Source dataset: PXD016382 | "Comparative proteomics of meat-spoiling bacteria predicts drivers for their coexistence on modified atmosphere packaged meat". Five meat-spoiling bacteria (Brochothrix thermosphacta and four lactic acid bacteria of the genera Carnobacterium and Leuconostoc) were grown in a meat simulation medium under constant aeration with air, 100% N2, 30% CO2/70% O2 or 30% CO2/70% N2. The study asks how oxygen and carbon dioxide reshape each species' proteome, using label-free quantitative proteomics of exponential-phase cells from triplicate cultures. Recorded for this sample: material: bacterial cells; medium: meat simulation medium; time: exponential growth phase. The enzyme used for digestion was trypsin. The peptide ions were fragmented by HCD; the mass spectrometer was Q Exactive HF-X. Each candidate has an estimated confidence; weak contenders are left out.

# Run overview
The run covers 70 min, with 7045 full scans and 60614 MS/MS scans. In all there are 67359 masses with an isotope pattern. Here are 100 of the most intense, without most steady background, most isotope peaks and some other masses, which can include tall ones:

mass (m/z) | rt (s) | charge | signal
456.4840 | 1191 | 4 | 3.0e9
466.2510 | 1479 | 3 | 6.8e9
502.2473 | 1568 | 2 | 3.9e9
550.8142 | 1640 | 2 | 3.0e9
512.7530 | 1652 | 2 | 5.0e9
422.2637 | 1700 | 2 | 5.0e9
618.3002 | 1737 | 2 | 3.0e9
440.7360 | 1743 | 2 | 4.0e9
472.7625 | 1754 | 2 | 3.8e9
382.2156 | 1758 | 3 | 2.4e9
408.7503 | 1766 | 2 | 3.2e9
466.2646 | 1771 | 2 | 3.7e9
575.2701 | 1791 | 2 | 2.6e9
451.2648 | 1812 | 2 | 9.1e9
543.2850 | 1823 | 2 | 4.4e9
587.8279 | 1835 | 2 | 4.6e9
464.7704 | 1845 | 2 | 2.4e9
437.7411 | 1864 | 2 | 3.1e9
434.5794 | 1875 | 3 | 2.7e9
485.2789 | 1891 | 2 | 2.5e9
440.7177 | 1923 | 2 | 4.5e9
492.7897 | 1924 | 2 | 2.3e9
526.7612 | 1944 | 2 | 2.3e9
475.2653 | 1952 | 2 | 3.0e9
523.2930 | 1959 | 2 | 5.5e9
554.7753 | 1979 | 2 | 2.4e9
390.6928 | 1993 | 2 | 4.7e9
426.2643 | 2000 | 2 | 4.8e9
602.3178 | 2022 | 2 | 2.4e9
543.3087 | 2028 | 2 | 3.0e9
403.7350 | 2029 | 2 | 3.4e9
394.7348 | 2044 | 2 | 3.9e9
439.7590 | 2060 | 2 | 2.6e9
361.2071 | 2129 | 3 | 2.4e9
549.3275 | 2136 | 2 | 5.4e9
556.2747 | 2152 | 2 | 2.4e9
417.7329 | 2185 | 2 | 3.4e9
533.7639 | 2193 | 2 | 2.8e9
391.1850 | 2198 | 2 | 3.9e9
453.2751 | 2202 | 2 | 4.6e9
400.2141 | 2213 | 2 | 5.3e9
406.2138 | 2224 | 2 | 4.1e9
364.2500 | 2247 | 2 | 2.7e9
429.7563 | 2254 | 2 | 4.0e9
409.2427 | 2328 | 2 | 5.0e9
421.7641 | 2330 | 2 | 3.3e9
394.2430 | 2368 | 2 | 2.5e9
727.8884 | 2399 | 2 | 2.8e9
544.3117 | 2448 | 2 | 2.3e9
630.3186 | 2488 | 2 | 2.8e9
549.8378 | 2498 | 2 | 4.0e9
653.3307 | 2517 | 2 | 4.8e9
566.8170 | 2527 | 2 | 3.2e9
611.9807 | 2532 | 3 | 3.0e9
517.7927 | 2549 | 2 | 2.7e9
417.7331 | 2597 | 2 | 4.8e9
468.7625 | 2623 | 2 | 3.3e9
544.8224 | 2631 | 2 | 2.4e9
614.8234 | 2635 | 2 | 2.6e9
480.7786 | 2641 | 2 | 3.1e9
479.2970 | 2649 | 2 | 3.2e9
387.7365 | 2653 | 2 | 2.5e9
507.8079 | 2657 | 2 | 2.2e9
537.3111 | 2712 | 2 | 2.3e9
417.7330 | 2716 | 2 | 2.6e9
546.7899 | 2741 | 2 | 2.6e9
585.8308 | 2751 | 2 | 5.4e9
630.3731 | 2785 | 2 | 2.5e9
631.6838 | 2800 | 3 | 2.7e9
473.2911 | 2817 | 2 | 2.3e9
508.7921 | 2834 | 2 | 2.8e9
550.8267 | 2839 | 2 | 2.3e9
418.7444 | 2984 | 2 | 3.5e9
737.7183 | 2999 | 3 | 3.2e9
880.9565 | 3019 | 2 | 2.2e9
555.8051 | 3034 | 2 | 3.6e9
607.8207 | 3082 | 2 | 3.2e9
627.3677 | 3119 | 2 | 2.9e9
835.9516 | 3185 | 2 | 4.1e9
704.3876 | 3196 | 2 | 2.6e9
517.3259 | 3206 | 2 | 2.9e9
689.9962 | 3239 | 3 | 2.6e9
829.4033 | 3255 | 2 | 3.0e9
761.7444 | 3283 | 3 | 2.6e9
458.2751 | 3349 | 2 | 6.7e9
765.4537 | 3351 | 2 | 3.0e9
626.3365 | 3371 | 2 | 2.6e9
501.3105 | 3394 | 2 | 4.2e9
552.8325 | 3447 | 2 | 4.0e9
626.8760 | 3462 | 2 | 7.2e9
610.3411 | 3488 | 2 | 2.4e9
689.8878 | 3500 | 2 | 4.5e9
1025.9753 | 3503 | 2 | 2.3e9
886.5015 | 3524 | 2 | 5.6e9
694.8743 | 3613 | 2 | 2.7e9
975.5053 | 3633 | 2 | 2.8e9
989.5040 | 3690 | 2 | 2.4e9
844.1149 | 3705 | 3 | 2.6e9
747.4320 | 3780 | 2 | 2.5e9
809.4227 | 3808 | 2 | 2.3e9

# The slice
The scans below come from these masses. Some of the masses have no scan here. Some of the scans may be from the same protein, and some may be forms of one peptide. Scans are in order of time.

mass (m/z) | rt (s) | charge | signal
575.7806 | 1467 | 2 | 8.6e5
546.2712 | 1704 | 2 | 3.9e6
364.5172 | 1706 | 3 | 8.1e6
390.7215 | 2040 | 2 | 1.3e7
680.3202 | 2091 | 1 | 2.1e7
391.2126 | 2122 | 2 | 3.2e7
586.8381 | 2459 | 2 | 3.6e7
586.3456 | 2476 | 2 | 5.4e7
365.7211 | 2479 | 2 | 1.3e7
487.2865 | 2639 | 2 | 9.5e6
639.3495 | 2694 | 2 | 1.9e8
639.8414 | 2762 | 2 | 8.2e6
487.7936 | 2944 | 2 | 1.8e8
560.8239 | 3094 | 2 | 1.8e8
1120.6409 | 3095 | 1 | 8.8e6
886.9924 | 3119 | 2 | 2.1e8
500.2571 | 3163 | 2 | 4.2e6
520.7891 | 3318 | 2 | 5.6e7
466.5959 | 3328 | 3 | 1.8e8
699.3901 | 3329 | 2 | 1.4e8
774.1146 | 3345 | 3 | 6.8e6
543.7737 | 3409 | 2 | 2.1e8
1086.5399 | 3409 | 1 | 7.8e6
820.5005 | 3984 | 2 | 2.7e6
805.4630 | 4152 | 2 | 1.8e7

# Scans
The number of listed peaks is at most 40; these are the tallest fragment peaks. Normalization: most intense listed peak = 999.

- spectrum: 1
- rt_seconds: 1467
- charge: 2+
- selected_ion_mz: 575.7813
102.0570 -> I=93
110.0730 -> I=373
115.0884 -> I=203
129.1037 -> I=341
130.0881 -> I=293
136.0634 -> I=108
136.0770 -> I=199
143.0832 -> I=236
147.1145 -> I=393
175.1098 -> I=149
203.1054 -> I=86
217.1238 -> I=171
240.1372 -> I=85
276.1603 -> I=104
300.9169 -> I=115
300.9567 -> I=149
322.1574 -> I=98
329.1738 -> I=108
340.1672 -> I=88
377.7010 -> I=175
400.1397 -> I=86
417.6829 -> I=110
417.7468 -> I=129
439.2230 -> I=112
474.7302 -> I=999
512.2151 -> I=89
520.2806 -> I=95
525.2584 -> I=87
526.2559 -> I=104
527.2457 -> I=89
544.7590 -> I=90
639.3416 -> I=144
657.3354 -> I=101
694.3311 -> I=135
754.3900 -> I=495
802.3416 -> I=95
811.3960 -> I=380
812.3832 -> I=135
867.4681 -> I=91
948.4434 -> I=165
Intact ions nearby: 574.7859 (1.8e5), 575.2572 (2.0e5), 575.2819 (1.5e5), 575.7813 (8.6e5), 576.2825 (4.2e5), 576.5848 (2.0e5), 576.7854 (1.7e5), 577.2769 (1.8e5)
Explained peaks: 102.0570 -> imm E | 110.0730 -> imm H | 129.1037 -> y1-H2O | 130.0881 -> y1-NH3 | 136.0770 -> imm Y | 147.1145 -> y1 | 175.1098 -> a2 | 203.1054 -> b2 | 276.1603 -> y2 | 322.1574 -> b3-H2O | 340.1672 -> b3 | 439.2230 -> y3 | 474.7302 -> y8++ | 512.2151 -> b5 | 525.2584 -> y9++ | 526.2559 -> y4 | 639.3416 -> y5 | 694.3311 -> b7-H2O | 811.3960 -> y7 | 948.4434 -> y8
Interpretation: TTHGDISYEK
Chance of being right: 99%

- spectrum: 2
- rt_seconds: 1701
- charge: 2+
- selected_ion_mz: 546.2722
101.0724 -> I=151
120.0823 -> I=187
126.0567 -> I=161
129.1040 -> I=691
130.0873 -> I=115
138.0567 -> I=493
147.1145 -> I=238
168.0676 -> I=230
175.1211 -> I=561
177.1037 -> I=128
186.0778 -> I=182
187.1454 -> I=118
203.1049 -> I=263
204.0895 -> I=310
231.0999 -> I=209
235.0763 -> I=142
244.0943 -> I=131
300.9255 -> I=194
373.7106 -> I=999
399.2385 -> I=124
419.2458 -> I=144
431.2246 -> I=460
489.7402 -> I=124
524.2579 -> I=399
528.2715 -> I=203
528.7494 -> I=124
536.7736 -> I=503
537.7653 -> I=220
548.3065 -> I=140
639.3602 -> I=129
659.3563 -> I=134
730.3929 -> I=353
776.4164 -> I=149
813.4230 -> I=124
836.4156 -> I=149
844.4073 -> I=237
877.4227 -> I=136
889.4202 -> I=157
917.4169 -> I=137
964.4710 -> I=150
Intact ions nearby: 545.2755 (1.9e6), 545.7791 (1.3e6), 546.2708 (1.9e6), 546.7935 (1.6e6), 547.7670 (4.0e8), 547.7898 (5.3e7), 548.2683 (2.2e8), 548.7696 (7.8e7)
Explained peaks: 120.0823 -> imm F | 175.1211 -> y1 | 203.1049 -> a2 | 231.0999 -> b2 | 373.7106 -> y6++ | 419.2458 -> y3 | 431.2246 -> y7++ | 844.4073 -> y7-NH3 | 889.4202 -> a8 | 917.4169 -> b8
Interpretation: TEN[+0.9840]GRNPFR
Chance of being right: 95%

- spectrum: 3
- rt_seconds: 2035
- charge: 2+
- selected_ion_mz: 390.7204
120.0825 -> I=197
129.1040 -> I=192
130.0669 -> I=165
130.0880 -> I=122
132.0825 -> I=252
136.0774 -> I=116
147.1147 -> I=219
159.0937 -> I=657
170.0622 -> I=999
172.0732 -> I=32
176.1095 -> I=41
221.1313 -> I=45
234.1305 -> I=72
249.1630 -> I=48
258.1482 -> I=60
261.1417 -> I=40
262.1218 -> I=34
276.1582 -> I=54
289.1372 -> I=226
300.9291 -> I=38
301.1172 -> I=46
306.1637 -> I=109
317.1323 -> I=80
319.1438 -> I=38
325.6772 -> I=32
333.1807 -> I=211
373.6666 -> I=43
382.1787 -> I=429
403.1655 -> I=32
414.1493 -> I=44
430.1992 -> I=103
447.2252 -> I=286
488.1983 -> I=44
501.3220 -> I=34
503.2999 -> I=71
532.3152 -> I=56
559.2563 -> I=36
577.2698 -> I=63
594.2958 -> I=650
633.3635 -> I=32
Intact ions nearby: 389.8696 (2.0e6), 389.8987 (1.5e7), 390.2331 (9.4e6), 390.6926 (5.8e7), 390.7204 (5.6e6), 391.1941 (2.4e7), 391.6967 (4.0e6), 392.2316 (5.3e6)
Explained peaks: 120.0825 -> imm F | 129.1040 -> y1-H2O | 130.0880 -> y1-NH3 | 147.1147 -> y1 | 221.1313 -> a2 | 258.1482 -> y5-NH3++ | 532.3152 -> y5 | 633.3635 -> y6
Interpretation: FTTANVK
Chance of being right: 50%
Alternatives: FTLTNGK, probability 5%

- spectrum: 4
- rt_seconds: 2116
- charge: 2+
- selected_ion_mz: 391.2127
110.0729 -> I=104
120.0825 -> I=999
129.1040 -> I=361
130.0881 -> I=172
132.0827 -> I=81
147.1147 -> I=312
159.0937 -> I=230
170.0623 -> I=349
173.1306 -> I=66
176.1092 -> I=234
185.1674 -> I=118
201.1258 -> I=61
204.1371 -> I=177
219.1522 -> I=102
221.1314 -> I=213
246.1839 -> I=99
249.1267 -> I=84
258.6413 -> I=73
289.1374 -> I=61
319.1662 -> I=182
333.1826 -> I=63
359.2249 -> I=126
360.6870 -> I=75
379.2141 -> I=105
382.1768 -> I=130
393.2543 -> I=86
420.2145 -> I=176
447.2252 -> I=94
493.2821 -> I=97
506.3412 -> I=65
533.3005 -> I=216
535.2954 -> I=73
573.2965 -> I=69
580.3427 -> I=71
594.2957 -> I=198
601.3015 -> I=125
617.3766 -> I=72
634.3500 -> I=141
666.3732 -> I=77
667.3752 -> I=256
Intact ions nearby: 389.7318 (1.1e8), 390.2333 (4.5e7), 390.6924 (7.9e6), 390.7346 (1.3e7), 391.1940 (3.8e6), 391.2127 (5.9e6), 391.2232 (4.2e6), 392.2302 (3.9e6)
Explained peaks: 120.0825 -> imm F | 129.1040 -> y1-H2O | 130.0881 -> y1-NH3 | 147.1147 -> y1 | 204.1371 -> y2 | 221.1314 -> a2 | 249.1267 -> b2 | 258.6413 -> y5-NH3++ | 319.1662 -> y3 | 420.2145 -> y4 | 533.3005 -> y5 | 634.3500 -> y6
Interpretation: FTLTN[+0.9840]GK
Chance of being right: 80%
Alternatives: FTIDSAK, probability 15%

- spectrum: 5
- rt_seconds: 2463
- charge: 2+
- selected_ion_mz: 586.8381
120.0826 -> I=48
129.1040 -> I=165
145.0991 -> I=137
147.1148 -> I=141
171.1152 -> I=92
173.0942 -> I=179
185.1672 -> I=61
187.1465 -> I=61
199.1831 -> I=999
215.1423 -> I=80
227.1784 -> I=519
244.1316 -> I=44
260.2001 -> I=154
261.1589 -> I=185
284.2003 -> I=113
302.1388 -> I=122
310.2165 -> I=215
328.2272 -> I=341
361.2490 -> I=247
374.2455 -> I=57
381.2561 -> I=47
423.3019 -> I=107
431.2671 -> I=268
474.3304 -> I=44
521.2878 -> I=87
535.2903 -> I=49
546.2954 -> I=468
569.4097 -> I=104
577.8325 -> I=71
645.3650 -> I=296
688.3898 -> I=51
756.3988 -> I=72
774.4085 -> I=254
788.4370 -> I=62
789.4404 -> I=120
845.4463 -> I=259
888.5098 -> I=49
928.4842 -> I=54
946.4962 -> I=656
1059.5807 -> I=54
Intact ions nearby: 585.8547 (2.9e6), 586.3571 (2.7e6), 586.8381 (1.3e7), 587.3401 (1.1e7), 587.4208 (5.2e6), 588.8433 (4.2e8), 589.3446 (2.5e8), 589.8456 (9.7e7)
Explained peaks: 129.1040 -> y1-H2O | 145.0991 -> int TA-CO | 147.1148 -> y1 | 171.1152 -> int GI | 173.0942 -> int TA | 187.1465 -> int LT-CO | 199.1831 -> a2 | 215.1423 -> int LT | 227.1784 -> b2 | 244.1316 -> y2-NH3 | 261.1589 -> y2 | 302.1388 -> int TAE | 310.2165 -> b3-H2O | 328.2272 -> b3 | 374.2455 -> y3 | 381.2561 -> b4-H2O | 431.2671 -> y4 | 521.2878 -> y10-H2O++ | 546.2954 -> y5 | 577.8325 -> p-H2O++ | 645.3650 -> y6 | 756.3988 -> y7-H2O | 774.4085 -> y7 | 845.4463 -> y8 | 928.4842 -> y9-H2O | 946.4962 -> y9 | 1059.5807 -> y10
Interpretation: LLTAEVN[+0.9840]GINK
Chance of being right: 99%

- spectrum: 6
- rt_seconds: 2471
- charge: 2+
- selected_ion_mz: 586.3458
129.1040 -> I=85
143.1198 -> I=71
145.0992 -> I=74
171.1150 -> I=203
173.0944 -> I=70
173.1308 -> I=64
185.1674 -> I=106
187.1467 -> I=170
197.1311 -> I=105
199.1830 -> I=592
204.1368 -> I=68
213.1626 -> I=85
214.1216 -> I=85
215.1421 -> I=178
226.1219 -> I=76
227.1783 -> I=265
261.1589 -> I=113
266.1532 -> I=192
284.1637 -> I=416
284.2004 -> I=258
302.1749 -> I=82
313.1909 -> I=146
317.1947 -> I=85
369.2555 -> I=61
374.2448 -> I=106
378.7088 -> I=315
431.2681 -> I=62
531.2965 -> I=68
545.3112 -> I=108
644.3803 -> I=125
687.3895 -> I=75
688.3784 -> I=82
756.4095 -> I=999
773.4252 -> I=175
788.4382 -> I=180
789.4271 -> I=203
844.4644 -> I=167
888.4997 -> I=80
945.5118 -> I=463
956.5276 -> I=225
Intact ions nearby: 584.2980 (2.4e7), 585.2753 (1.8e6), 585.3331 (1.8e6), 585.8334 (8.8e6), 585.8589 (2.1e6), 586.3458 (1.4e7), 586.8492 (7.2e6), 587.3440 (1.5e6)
Relative to scan 5, the neutral mass is about 0.98 Da lighter. The peaks in common include that scan's b2, y2, y3 and y4. Moved by the same mass: that scan's y5 to 545.3112, y6 to 644.3803, y7 to 773.4252, y8 to 844.4644, y9 to 945.5118.
Explained peaks: 129.1040 -> y1-H2O | 199.1830 -> a2 | 227.1783 -> b2 | 261.1589 -> y2 | 374.2448 -> y3 | 431.2681 -> y4 | 545.3112 -> y5 | 644.3803 -> y6 | 773.4252 -> y7 | 844.4644 -> y8 | 945.5118 -> y9
Interpretation: LLTAEVNGINK
Chance of being right: 99%

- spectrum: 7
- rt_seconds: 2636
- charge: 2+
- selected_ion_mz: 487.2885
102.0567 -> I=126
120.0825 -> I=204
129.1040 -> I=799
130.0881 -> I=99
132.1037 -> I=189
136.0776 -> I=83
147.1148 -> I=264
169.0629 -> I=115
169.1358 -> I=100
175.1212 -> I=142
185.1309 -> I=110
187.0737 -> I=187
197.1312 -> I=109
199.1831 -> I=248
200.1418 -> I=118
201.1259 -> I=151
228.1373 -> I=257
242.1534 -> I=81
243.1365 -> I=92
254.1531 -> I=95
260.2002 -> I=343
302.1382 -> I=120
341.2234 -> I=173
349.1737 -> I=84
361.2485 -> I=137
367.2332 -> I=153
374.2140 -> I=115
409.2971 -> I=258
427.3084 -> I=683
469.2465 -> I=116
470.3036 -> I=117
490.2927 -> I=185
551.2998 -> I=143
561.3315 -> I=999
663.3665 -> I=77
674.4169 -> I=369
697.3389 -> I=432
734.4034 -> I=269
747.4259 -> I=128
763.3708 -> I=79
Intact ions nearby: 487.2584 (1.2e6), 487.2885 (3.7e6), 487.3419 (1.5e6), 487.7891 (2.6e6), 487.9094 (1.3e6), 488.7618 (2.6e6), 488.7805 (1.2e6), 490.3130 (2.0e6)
Explained peaks: 102.0567 -> a1 | 129.1040 -> y1-H2O | 130.0881 -> y1-NH3 | 147.1148 -> y1 | 169.0629 -> b2-H2O | 187.0737 -> b2 | 260.2002 -> y2 | 302.1382 -> int AET | 361.2485 -> y3 | 490.2927 -> y4 | 561.3315 -> y5 | 674.4169 -> y6
Interpretation: EGLIAETIK
Chance of being right: 99%

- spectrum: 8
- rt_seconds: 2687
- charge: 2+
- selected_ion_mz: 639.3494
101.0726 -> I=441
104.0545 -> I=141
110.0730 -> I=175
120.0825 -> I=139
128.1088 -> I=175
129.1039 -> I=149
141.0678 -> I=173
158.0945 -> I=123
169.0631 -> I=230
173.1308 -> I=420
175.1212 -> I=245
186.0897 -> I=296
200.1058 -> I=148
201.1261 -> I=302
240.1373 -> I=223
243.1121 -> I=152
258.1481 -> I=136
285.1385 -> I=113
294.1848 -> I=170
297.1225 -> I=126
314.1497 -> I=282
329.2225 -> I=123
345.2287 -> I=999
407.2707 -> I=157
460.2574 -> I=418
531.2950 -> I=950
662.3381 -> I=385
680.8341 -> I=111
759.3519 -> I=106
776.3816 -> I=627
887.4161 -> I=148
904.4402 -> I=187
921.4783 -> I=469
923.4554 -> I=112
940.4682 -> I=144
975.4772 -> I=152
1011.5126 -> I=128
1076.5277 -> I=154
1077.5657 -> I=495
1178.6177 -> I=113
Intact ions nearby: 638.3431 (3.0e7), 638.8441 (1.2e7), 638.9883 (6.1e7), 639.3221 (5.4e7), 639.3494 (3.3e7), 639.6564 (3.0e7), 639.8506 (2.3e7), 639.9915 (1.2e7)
Explained peaks: 120.0825 -> imm F | 129.1039 -> y1-H2O | 173.1308 -> a2 | 201.1261 -> b2 | 240.1373 -> b3-H2O | 258.1481 -> b3 | 294.1848 -> y2 | 407.2707 -> y3 | 921.4783 -> y8 | 1077.5657 -> y10 | 1178.6177 -> y11
Interpretation: VTGVDENGVIFK
Chance of being right: 99%
Looks chimeric with: ANQLQHFTAQNMADGLR/3 at m/z 638.99, with 175.1212 -> y1 | 186.0897 -> b2 | 314.1497 -> b3 | 345.2287 -> y3 | 460.2574 -> y4 | 531.2950 -> y5 | 662.3381 -> y6 | 776.3816 -> y7 | 904.4402 -> y8 | 975.4772 -> y9 | 1011.5126 -> b9 | 1076.5277 -> y10

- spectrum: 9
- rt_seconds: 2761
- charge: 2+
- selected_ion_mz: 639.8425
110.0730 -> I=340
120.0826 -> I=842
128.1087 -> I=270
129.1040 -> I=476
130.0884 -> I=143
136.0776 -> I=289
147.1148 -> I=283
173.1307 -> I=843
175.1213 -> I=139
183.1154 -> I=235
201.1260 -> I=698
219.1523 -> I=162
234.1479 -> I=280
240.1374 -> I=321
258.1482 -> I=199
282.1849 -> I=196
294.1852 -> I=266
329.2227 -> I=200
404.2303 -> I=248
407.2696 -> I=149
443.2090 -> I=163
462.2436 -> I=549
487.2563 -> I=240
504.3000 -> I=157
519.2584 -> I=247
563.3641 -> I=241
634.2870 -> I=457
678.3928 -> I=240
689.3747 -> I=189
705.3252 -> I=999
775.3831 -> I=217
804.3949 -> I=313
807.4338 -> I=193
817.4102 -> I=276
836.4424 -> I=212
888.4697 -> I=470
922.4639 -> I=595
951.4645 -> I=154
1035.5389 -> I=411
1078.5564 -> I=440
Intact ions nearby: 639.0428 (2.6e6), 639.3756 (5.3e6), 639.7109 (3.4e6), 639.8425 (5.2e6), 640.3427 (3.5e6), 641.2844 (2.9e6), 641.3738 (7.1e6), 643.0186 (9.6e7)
Compared with scan 8, this peptide measures about 0.99 Da heavier. Shared peaks include that scan's b2, b3, y2 and y3. Shifted by that mass: scan 8's y8 to 922.4639, y10 to 1078.5564.
Explained peaks: 120.0826 -> imm F | 129.1040 -> y1-H2O | 130.0884 -> y1-NH3 | 147.1148 -> y1 | 173.1307 -> a2 | 183.1154 -> b2-H2O | 201.1260 -> b2 | 240.1374 -> b3-H2O | 258.1482 -> b3 | 294.1852 -> y2 | 407.2696 -> y3 | 563.3641 -> y5 | 678.3928 -> y6 | 807.4338 -> y7 | 922.4639 -> y8 | 1078.5564 -> y10
Interpretation: VTGVDEN[+0.9840]GVIFK
Chance of being right: 99%

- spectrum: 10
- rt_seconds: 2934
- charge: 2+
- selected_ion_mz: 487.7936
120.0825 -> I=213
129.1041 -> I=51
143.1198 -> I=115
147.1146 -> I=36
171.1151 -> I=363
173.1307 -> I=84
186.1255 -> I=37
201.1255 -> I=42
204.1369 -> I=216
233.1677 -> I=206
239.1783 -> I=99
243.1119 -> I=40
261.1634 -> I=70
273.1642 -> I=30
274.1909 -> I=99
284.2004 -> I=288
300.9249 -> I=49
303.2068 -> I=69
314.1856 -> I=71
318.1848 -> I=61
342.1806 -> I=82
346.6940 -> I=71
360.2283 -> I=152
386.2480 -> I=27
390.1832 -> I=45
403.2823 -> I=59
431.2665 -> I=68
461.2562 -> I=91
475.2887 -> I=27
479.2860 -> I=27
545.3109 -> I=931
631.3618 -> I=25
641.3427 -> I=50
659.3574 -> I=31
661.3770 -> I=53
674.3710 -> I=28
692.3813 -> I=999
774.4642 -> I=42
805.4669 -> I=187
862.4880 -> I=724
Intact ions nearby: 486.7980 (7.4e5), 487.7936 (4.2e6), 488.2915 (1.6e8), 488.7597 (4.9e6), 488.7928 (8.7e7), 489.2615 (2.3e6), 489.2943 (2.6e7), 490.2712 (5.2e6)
Explained peaks: 129.1041 -> y1-H2O | 147.1146 -> y1 | 173.1307 -> a2 | 201.1255 -> b2 | 303.2068 -> y3 | 475.2887 -> y5 | 479.2860 -> p-NH3++ | 661.3770 -> y6 | 774.4642 -> y7
Interpretation: SLIWTAGVK
Chance of being right: 80%
Alternatives: SLIWTAVGK, probability 10%

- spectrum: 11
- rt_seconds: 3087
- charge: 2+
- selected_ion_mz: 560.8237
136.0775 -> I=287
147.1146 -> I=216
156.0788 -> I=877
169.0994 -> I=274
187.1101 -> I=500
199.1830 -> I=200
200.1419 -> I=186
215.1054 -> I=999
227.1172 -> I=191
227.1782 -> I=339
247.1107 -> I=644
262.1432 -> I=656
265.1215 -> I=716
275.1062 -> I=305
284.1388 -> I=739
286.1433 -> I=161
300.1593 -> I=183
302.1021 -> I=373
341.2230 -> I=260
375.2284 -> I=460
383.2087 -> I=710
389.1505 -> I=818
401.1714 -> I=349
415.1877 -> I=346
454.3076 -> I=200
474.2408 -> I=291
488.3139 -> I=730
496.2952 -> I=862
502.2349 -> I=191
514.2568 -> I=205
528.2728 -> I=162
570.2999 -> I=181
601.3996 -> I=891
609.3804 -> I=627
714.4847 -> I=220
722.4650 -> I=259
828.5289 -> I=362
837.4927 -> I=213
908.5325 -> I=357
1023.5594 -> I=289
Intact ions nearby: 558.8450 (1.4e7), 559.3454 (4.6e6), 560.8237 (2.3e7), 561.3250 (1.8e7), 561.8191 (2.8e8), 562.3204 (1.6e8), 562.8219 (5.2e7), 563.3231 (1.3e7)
Explained peaks: 136.0775 -> imm Y | 147.1146 -> y1 | 262.1432 -> y2 | 265.1215 -> a2 | 275.1062 -> b2-H2O | 341.2230 -> int NII | 375.2284 -> y3 | 389.1505 -> b3-H2O | 454.3076 -> int NIIL | 488.3139 -> y4 | 502.2349 -> b4-H2O | 601.3996 -> y5 | 714.4847 -> y6 | 828.5289 -> y7
Interpretation: EYNIILIDK
Chance of being right: 99%

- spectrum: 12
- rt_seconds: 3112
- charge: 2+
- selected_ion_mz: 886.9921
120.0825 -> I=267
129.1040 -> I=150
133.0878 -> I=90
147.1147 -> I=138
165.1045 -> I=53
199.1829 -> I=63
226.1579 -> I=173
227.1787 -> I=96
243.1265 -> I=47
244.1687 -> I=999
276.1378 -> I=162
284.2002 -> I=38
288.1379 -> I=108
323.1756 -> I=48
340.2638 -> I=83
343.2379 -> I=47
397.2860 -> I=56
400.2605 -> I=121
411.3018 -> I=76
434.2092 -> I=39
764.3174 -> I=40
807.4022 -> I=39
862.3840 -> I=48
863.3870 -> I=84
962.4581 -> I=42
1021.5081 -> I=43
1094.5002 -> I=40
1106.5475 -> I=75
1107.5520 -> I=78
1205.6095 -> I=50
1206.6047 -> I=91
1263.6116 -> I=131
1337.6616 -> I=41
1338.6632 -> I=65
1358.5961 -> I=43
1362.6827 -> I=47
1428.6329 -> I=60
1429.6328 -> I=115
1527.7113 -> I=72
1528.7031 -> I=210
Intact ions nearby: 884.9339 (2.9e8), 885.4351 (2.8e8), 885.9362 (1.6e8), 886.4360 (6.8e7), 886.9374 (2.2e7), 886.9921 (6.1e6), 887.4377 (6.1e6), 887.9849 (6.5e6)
Explained peaks: 120.0825 -> imm F | 129.1040 -> y1-H2O | 147.1147 -> y1 | 199.1829 -> a2 | 227.1787 -> b2 | 284.2002 -> int LAV | 340.2638 -> b3 | 397.2860 -> int ILAV | 400.2605 -> y4 | 411.3018 -> b4 | 1021.5081 -> y10 | 1263.6116 -> y13 | 1362.6827 -> y14
Interpretation: LILAVGGQSNDFGTPGVK
Chance of being right: 90%

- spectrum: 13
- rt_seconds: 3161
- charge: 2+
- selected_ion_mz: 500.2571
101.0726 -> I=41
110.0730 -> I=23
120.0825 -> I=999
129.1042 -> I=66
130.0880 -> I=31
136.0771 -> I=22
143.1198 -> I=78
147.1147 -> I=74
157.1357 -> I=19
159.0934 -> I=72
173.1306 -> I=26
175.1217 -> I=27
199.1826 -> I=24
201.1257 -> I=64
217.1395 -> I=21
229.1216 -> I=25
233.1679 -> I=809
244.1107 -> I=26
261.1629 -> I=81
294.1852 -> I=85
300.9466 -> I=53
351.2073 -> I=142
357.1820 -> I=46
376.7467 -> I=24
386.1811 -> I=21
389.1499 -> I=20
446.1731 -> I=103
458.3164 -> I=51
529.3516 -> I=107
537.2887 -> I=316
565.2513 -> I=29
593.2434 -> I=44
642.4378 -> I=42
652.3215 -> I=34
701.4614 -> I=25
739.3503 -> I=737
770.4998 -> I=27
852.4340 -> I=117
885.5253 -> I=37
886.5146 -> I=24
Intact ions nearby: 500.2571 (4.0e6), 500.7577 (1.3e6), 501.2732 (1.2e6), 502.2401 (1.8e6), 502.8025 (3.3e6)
Explained peaks: 120.0825 -> imm F | 129.1042 -> y1-H2O | 130.0880 -> y1-NH3 | 147.1147 -> y1 | 159.0934 -> imm W | 173.1306 -> int IS-CO | 201.1257 -> int IS | 233.1679 -> a2 | 244.1107 -> int WG | 261.1629 -> b2 | 294.1852 -> y2 | 351.2073 -> y3 | 389.1499 -> int SDW | 446.1731 -> int SDWG | 537.2887 -> y4 | 652.3215 -> y5 | 739.3503 -> y6 | 852.4340 -> y7
Interpretation: FISDWGFK
Chance of being right: 99%

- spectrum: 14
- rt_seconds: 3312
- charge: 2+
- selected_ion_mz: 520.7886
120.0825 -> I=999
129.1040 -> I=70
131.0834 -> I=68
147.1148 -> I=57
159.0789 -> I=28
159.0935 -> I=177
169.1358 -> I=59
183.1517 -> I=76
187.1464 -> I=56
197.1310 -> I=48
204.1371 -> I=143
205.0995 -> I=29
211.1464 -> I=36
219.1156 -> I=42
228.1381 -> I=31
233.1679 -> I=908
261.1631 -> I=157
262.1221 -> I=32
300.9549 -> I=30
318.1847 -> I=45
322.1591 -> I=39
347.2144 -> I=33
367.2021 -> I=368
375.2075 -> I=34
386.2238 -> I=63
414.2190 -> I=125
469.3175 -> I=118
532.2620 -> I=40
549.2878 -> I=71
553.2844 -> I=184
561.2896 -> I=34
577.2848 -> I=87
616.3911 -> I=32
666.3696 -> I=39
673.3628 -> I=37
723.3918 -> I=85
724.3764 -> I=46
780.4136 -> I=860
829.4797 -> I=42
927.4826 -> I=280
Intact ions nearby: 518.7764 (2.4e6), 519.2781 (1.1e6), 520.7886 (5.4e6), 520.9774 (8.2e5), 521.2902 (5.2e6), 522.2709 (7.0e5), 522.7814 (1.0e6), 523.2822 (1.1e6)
Explained peaks: 120.0825 -> imm F | 129.1040 -> y1-H2O | 147.1148 -> y1 | 159.0935 -> imm W | 204.1371 -> y2 | 205.0995 -> int FG | 228.1381 -> int GGL | 233.1679 -> a2 | 261.1631 -> b2 | 262.1221 -> int FGG | 318.1847 -> b3 | 347.2144 -> a4 | 367.2021 -> y3 | 375.2075 -> b4 | 414.2190 -> int GGLW | 553.2844 -> y4 | 666.3696 -> y5 | 723.3918 -> y6 | 780.4136 -> y7 | 927.4826 -> y8
Interpretation: LFGGLWYGK
Chance of being right: 99%

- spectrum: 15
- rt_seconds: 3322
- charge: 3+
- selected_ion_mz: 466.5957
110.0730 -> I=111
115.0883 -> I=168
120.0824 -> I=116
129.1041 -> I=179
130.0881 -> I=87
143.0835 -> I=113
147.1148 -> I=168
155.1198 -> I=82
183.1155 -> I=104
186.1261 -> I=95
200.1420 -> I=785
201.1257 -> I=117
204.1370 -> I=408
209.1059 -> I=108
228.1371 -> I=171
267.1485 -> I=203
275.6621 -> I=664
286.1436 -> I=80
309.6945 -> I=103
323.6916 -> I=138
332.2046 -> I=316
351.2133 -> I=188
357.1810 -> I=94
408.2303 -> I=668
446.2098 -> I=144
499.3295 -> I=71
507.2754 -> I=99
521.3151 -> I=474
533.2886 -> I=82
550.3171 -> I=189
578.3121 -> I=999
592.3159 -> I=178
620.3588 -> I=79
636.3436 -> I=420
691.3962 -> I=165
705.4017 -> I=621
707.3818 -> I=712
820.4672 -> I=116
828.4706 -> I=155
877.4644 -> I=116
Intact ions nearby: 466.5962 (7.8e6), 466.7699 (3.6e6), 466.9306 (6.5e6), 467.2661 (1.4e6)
Explained peaks: 110.0730 -> imm H | 115.0883 -> a2 | 120.0824 -> imm F | 129.1041 -> y1-H2O | 130.0881 -> y1-NH3 | 143.0835 -> b2 | 147.1148 -> y1 | 186.1261 -> a3 | 200.1420 -> int NI-CO | 204.1370 -> y2 | 209.1059 -> int AH | 228.1371 -> int NI | 286.1436 -> int DLG | 357.1810 -> int ADLG | 408.2303 -> y4 | 521.3151 -> y5 | 550.3171 -> a6 | 578.3121 -> b6 | 636.3436 -> y6 | 691.3962 -> b7 | 707.3818 -> y7 | 820.4672 -> y8 | 877.4644 -> b9
Interpretation: AAAHNILADLGFGK
Chance of being right: 99%

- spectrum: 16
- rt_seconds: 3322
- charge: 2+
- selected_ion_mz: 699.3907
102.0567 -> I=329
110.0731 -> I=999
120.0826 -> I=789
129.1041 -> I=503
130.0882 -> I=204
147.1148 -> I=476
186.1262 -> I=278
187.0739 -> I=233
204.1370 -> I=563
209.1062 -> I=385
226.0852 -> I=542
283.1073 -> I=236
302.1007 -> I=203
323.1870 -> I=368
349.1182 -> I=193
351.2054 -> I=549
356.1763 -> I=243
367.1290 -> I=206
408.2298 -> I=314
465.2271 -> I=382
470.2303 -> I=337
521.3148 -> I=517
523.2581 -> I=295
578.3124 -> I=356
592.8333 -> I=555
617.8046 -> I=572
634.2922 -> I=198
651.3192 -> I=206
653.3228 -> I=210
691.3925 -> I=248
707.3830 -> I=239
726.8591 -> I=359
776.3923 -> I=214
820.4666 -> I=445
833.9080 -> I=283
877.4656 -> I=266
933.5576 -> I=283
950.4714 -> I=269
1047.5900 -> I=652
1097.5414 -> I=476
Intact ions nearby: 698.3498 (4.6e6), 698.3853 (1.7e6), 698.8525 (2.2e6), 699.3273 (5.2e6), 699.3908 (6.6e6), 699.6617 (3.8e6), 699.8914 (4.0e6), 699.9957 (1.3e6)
Same neutral mass as scan 15, at another charge and at about the same time. Shared peaks include that scan's b7, b9, y1, y2, y4, y5, y7 and y8.
Explained peaks: 110.0731 -> imm H | 120.0826 -> imm F | 129.1041 -> y1-H2O | 130.0882 -> y1-NH3 | 147.1148 -> y1 | 186.1262 -> a3 | 187.0739 -> int AD | 204.1370 -> y2 | 209.1062 -> int AH | 351.2054 -> y3 | 408.2298 -> y4 | 465.2271 -> b5 | 521.3148 -> y5 | 578.3124 -> b6 | 592.8333 -> y11++ | 691.3925 -> b7 | 707.3830 -> y7 | 820.4666 -> y8 | 877.4656 -> b9 | 933.5576 -> y9 | 1047.5900 -> y10
Interpretation: AAAHNILADLGFGK
Chance of being right: 99%

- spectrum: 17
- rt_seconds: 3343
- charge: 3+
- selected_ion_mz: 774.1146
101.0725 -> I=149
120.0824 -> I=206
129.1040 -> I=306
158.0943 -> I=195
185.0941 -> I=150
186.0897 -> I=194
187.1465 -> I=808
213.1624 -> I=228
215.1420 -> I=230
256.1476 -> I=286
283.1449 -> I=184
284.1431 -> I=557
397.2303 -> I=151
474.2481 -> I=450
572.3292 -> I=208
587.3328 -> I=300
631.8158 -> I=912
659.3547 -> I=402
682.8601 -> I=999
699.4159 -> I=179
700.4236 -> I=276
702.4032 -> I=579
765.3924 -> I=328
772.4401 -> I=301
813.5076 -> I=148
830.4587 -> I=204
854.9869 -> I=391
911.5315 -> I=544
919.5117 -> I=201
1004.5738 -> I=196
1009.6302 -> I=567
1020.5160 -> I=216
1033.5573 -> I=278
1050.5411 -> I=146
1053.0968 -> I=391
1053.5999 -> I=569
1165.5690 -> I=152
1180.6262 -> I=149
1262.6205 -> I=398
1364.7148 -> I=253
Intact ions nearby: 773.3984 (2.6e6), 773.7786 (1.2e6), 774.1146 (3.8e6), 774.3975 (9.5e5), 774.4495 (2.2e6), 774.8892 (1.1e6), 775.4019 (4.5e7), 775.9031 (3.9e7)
Explained peaks: 101.0725 -> imm Q | 158.0943 -> y1-NH3 | 186.0897 -> int GGA | 187.1465 -> a2 | 215.1420 -> b2 | 397.2303 -> int LPW | 474.2481 -> y5 | 587.3328 -> y6 | 700.4236 -> y7 | 702.4032 -> y19+++ | 813.5076 -> y8 | 854.9869 -> y16++ | 911.5315 -> y17++ | 1004.5738 -> y18++ | 1009.6302 -> y10 | 1053.0968 -> y19++ | 1053.5999 -> y19++ isotope | 1165.5690 -> b10-NH3
Interpretation: TLPWLSNNQQKPVILLGGANR with an M+1 precursor
Chance of being right: 90%

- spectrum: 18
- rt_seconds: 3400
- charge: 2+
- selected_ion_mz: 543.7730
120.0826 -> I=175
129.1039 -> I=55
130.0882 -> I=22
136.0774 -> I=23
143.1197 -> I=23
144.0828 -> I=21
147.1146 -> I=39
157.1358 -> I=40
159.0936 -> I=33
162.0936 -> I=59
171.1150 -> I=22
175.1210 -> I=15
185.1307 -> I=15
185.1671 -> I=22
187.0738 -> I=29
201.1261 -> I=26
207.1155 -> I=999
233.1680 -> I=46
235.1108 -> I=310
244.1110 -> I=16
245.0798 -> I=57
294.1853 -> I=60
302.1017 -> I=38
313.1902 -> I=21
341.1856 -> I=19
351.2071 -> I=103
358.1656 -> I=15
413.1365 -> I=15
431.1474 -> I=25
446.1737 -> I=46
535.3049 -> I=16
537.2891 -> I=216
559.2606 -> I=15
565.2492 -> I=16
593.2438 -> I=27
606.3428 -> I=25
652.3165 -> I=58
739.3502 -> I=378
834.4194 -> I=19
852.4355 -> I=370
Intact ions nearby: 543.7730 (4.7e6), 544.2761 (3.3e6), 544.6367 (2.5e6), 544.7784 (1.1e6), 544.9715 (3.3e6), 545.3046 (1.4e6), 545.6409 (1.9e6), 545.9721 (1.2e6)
Relative to scan 13, this peptide measures about 87.03 Da heavier. Shared peaks include scan 13's y1, y2, y3, y4, y5, y6 and y7.
Explained peaks: 120.0826 -> imm F | 129.1039 -> y1-H2O | 130.0882 -> y1-NH3 | 147.1146 -> y1 | 159.0936 -> imm W | 201.1261 -> int IS | 207.1155 -> a2 | 235.1108 -> b2 | 244.1110 -> int WG | 294.1853 -> y2 | 351.2071 -> y3 | 446.1737 -> int SDWG | 537.2891 -> y4 | 652.3165 -> y5 | 739.3502 -> y6 | 834.4194 -> y7-H2O | 852.4355 -> y7
Interpretation: SFISDWGFK
Chance of being right: 99%

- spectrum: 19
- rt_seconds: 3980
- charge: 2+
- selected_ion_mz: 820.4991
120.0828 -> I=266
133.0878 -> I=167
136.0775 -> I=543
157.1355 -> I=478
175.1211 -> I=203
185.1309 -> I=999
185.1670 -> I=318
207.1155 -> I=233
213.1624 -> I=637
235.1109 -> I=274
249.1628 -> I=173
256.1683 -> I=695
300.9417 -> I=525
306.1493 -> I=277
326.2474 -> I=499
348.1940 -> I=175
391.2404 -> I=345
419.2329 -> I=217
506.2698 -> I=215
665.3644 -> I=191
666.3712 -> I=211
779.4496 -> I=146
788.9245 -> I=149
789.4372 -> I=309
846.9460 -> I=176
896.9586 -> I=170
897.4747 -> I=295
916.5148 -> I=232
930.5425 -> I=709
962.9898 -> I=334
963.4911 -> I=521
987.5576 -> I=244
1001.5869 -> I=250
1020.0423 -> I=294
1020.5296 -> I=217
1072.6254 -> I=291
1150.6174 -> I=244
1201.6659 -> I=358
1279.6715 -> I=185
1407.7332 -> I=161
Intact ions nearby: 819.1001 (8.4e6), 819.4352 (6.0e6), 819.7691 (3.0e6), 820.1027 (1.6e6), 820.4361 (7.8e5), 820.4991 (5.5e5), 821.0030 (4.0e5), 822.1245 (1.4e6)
Explained peaks: 185.1670 -> a2 | 213.1624 -> b2 | 326.2474 -> b3 | 391.2404 -> y3 | 506.2698 -> y4 | 930.5425 -> y8 | 1001.5869 -> y9 | 1072.6254 -> y10 | 1201.6659 -> y11
Interpretation: LVLLEAAPTILN[+0.9840]MLK
Chance of being right: 98%

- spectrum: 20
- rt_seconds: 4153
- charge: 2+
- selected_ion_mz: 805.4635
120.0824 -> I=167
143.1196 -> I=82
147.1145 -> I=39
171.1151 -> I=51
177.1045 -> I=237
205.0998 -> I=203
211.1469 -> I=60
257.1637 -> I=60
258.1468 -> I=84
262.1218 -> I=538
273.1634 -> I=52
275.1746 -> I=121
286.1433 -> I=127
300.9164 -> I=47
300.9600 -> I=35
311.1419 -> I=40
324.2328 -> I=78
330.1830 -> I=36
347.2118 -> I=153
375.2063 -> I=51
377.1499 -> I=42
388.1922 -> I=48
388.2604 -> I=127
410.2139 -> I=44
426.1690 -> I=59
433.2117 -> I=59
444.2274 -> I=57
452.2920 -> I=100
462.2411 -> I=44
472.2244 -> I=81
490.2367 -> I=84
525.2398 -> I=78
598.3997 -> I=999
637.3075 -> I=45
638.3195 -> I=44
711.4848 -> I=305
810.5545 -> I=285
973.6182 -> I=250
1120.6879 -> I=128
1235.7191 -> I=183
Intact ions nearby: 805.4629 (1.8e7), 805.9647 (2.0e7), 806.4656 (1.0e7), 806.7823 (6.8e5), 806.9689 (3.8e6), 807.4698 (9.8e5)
Explained peaks: 120.0824 -> imm F | 143.1196 -> int GL-CO | 147.1145 -> y1 | 171.1151 -> int GL | 177.1045 -> a2 | 205.0998 -> b2 | 211.1469 -> int IP | 257.1637 -> y2-H2O | 258.1468 -> y2-NH3 | 262.1218 -> b3 | 275.1746 -> y2 | 286.1433 -> int GLD | 311.1419 -> int FY | 324.2328 -> int IPL | 347.2118 -> a4 | 375.2063 -> b4 | 388.2604 -> y3 | 410.2139 -> int FYV | 426.1690 -> int DFY | 433.2117 -> int FGLD | 452.2920 -> int PLLQ | 462.2411 -> a5 | 472.2244 -> b5-H2O | 490.2367 -> b5 | 525.2398 -> int DFYV | 598.3997 -> y5 | 637.3075 -> b6 | 711.4848 -> y6 | 810.5545 -> y7 | 973.6182 -> y8 | 1120.6879 -> y9 | 1235.7191 -> y10
Interpretation: GFGLDFYVIPLLQK
Chance of being right: 99%

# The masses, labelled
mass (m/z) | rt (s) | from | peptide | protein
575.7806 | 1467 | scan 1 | TTHGDISYEK | NADH:ubiquinone reductase (non-electrogenic) (A0A9Q3SWG9)
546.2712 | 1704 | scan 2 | TEN[+0.9840]GRNPFR | NADH:ubiquinone reductase (non-electrogenic) (A0A9Q3SWG9)
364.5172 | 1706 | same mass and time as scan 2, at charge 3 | TEN[+0.9840]GRNPFR | NADH:ubiquinone reductase (non-electrogenic) (A0A9Q3SWG9)
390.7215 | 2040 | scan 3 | FTTANVK (only a guess) | -
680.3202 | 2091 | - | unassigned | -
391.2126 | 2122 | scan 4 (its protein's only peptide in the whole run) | FTLTN[+0.9840]GK (uncertain) | phnE, if the peptide is right (rests on one peptide)
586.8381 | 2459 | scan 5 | LLTAEVN[+0.9840]GINK | NADH:ubiquinone reductase (non-electrogenic) (A0A9Q3SWG9)
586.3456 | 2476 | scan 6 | LLTAEVNGINK | NADH:ubiquinone reductase (non-electrogenic) (A0A9Q3SWG9)
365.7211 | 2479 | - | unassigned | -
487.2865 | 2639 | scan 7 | EGLIAETIK | Exopolyphosphatase (A0A9Q3SZD7)
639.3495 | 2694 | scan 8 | VTGVDENGVIFK | NADH:ubiquinone reductase (non-electrogenic) (A0A9Q3SWG9)
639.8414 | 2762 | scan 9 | VTGVDEN[+0.9840]GVIFK | NADH:ubiquinone reductase (non-electrogenic) (A0A9Q3SWG9)
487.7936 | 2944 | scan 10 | SLIWTAGVK (uncertain) | NADH:ubiquinone reductase (non-electrogenic) (A0A9Q3SWG9), if the peptide is right
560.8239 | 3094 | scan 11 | EYNIILIDK | NADH:ubiquinone reductase (non-electrogenic) (A0A9Q3SWG9)
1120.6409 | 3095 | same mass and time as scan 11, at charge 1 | EYNIILIDK | NADH:ubiquinone reductase (non-electrogenic) (A0A9Q3SWG9)
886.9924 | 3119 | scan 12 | LILAVGGQSNDFGTPGVK | NADH:ubiquinone reductase (non-electrogenic) (A0A9Q3SWG9)
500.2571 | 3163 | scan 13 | FISDWGFK | NADH:ubiquinone reductase (non-electrogenic) (A0A9Q3SWG9)
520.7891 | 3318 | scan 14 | LFGGLWYGK | NADH:ubiquinone reductase (non-electrogenic) (A0A9Q3SWG9)
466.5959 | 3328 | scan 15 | AAAHNILADLGFGK | NADH:ubiquinone reductase (non-electrogenic) (A0A9Q3SWG9)
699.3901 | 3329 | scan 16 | AAAHNILADLGFGK | NADH:ubiquinone reductase (non-electrogenic) (A0A9Q3SWG9)
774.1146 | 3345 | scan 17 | TLPWLSNNQQKPVILLGGANR with an M+1 precursor | Exopolyphosphatase (A0A9Q3SZD7)
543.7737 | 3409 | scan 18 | SFISDWGFK | NADH:ubiquinone reductase (non-electrogenic) (A0A9Q3SWG9)
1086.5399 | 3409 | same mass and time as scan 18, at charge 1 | SFISDWGFK | NADH:ubiquinone reductase (non-electrogenic) (A0A9Q3SWG9)
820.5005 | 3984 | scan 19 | LVLLEAAPTILN[+0.9840]MLK | NADH:ubiquinone reductase (non-electrogenic) (A0A9Q3SWG9)
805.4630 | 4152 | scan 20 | GFGLDFYVIPLLQK | NADH:ubiquinone reductase (non-electrogenic) (A0A9Q3SWG9)

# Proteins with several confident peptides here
- Scans 1, 2, 5, 6, 8, 9, 11, 12, 13, 14, 15, 16, 18, 19 and 20: 12 peptides of NADH:ubiquinone reductase (non-electrogenic) (C122C_0225, A0A9Q3SWG9). These scans cover residues 31-39, 78-88, 95-122, 199-213, 238-249, 269-277, 333-346, 414-422 and 524-546 of its 556 residues. Scan 10 may belong here too.
- Scans 7 and 17: 2 peptides of Exopolyphosphatase (C122C_0764, A0A9Q3SZD7). These scans cover residues 190-210 and 295-303 of its 306 residues.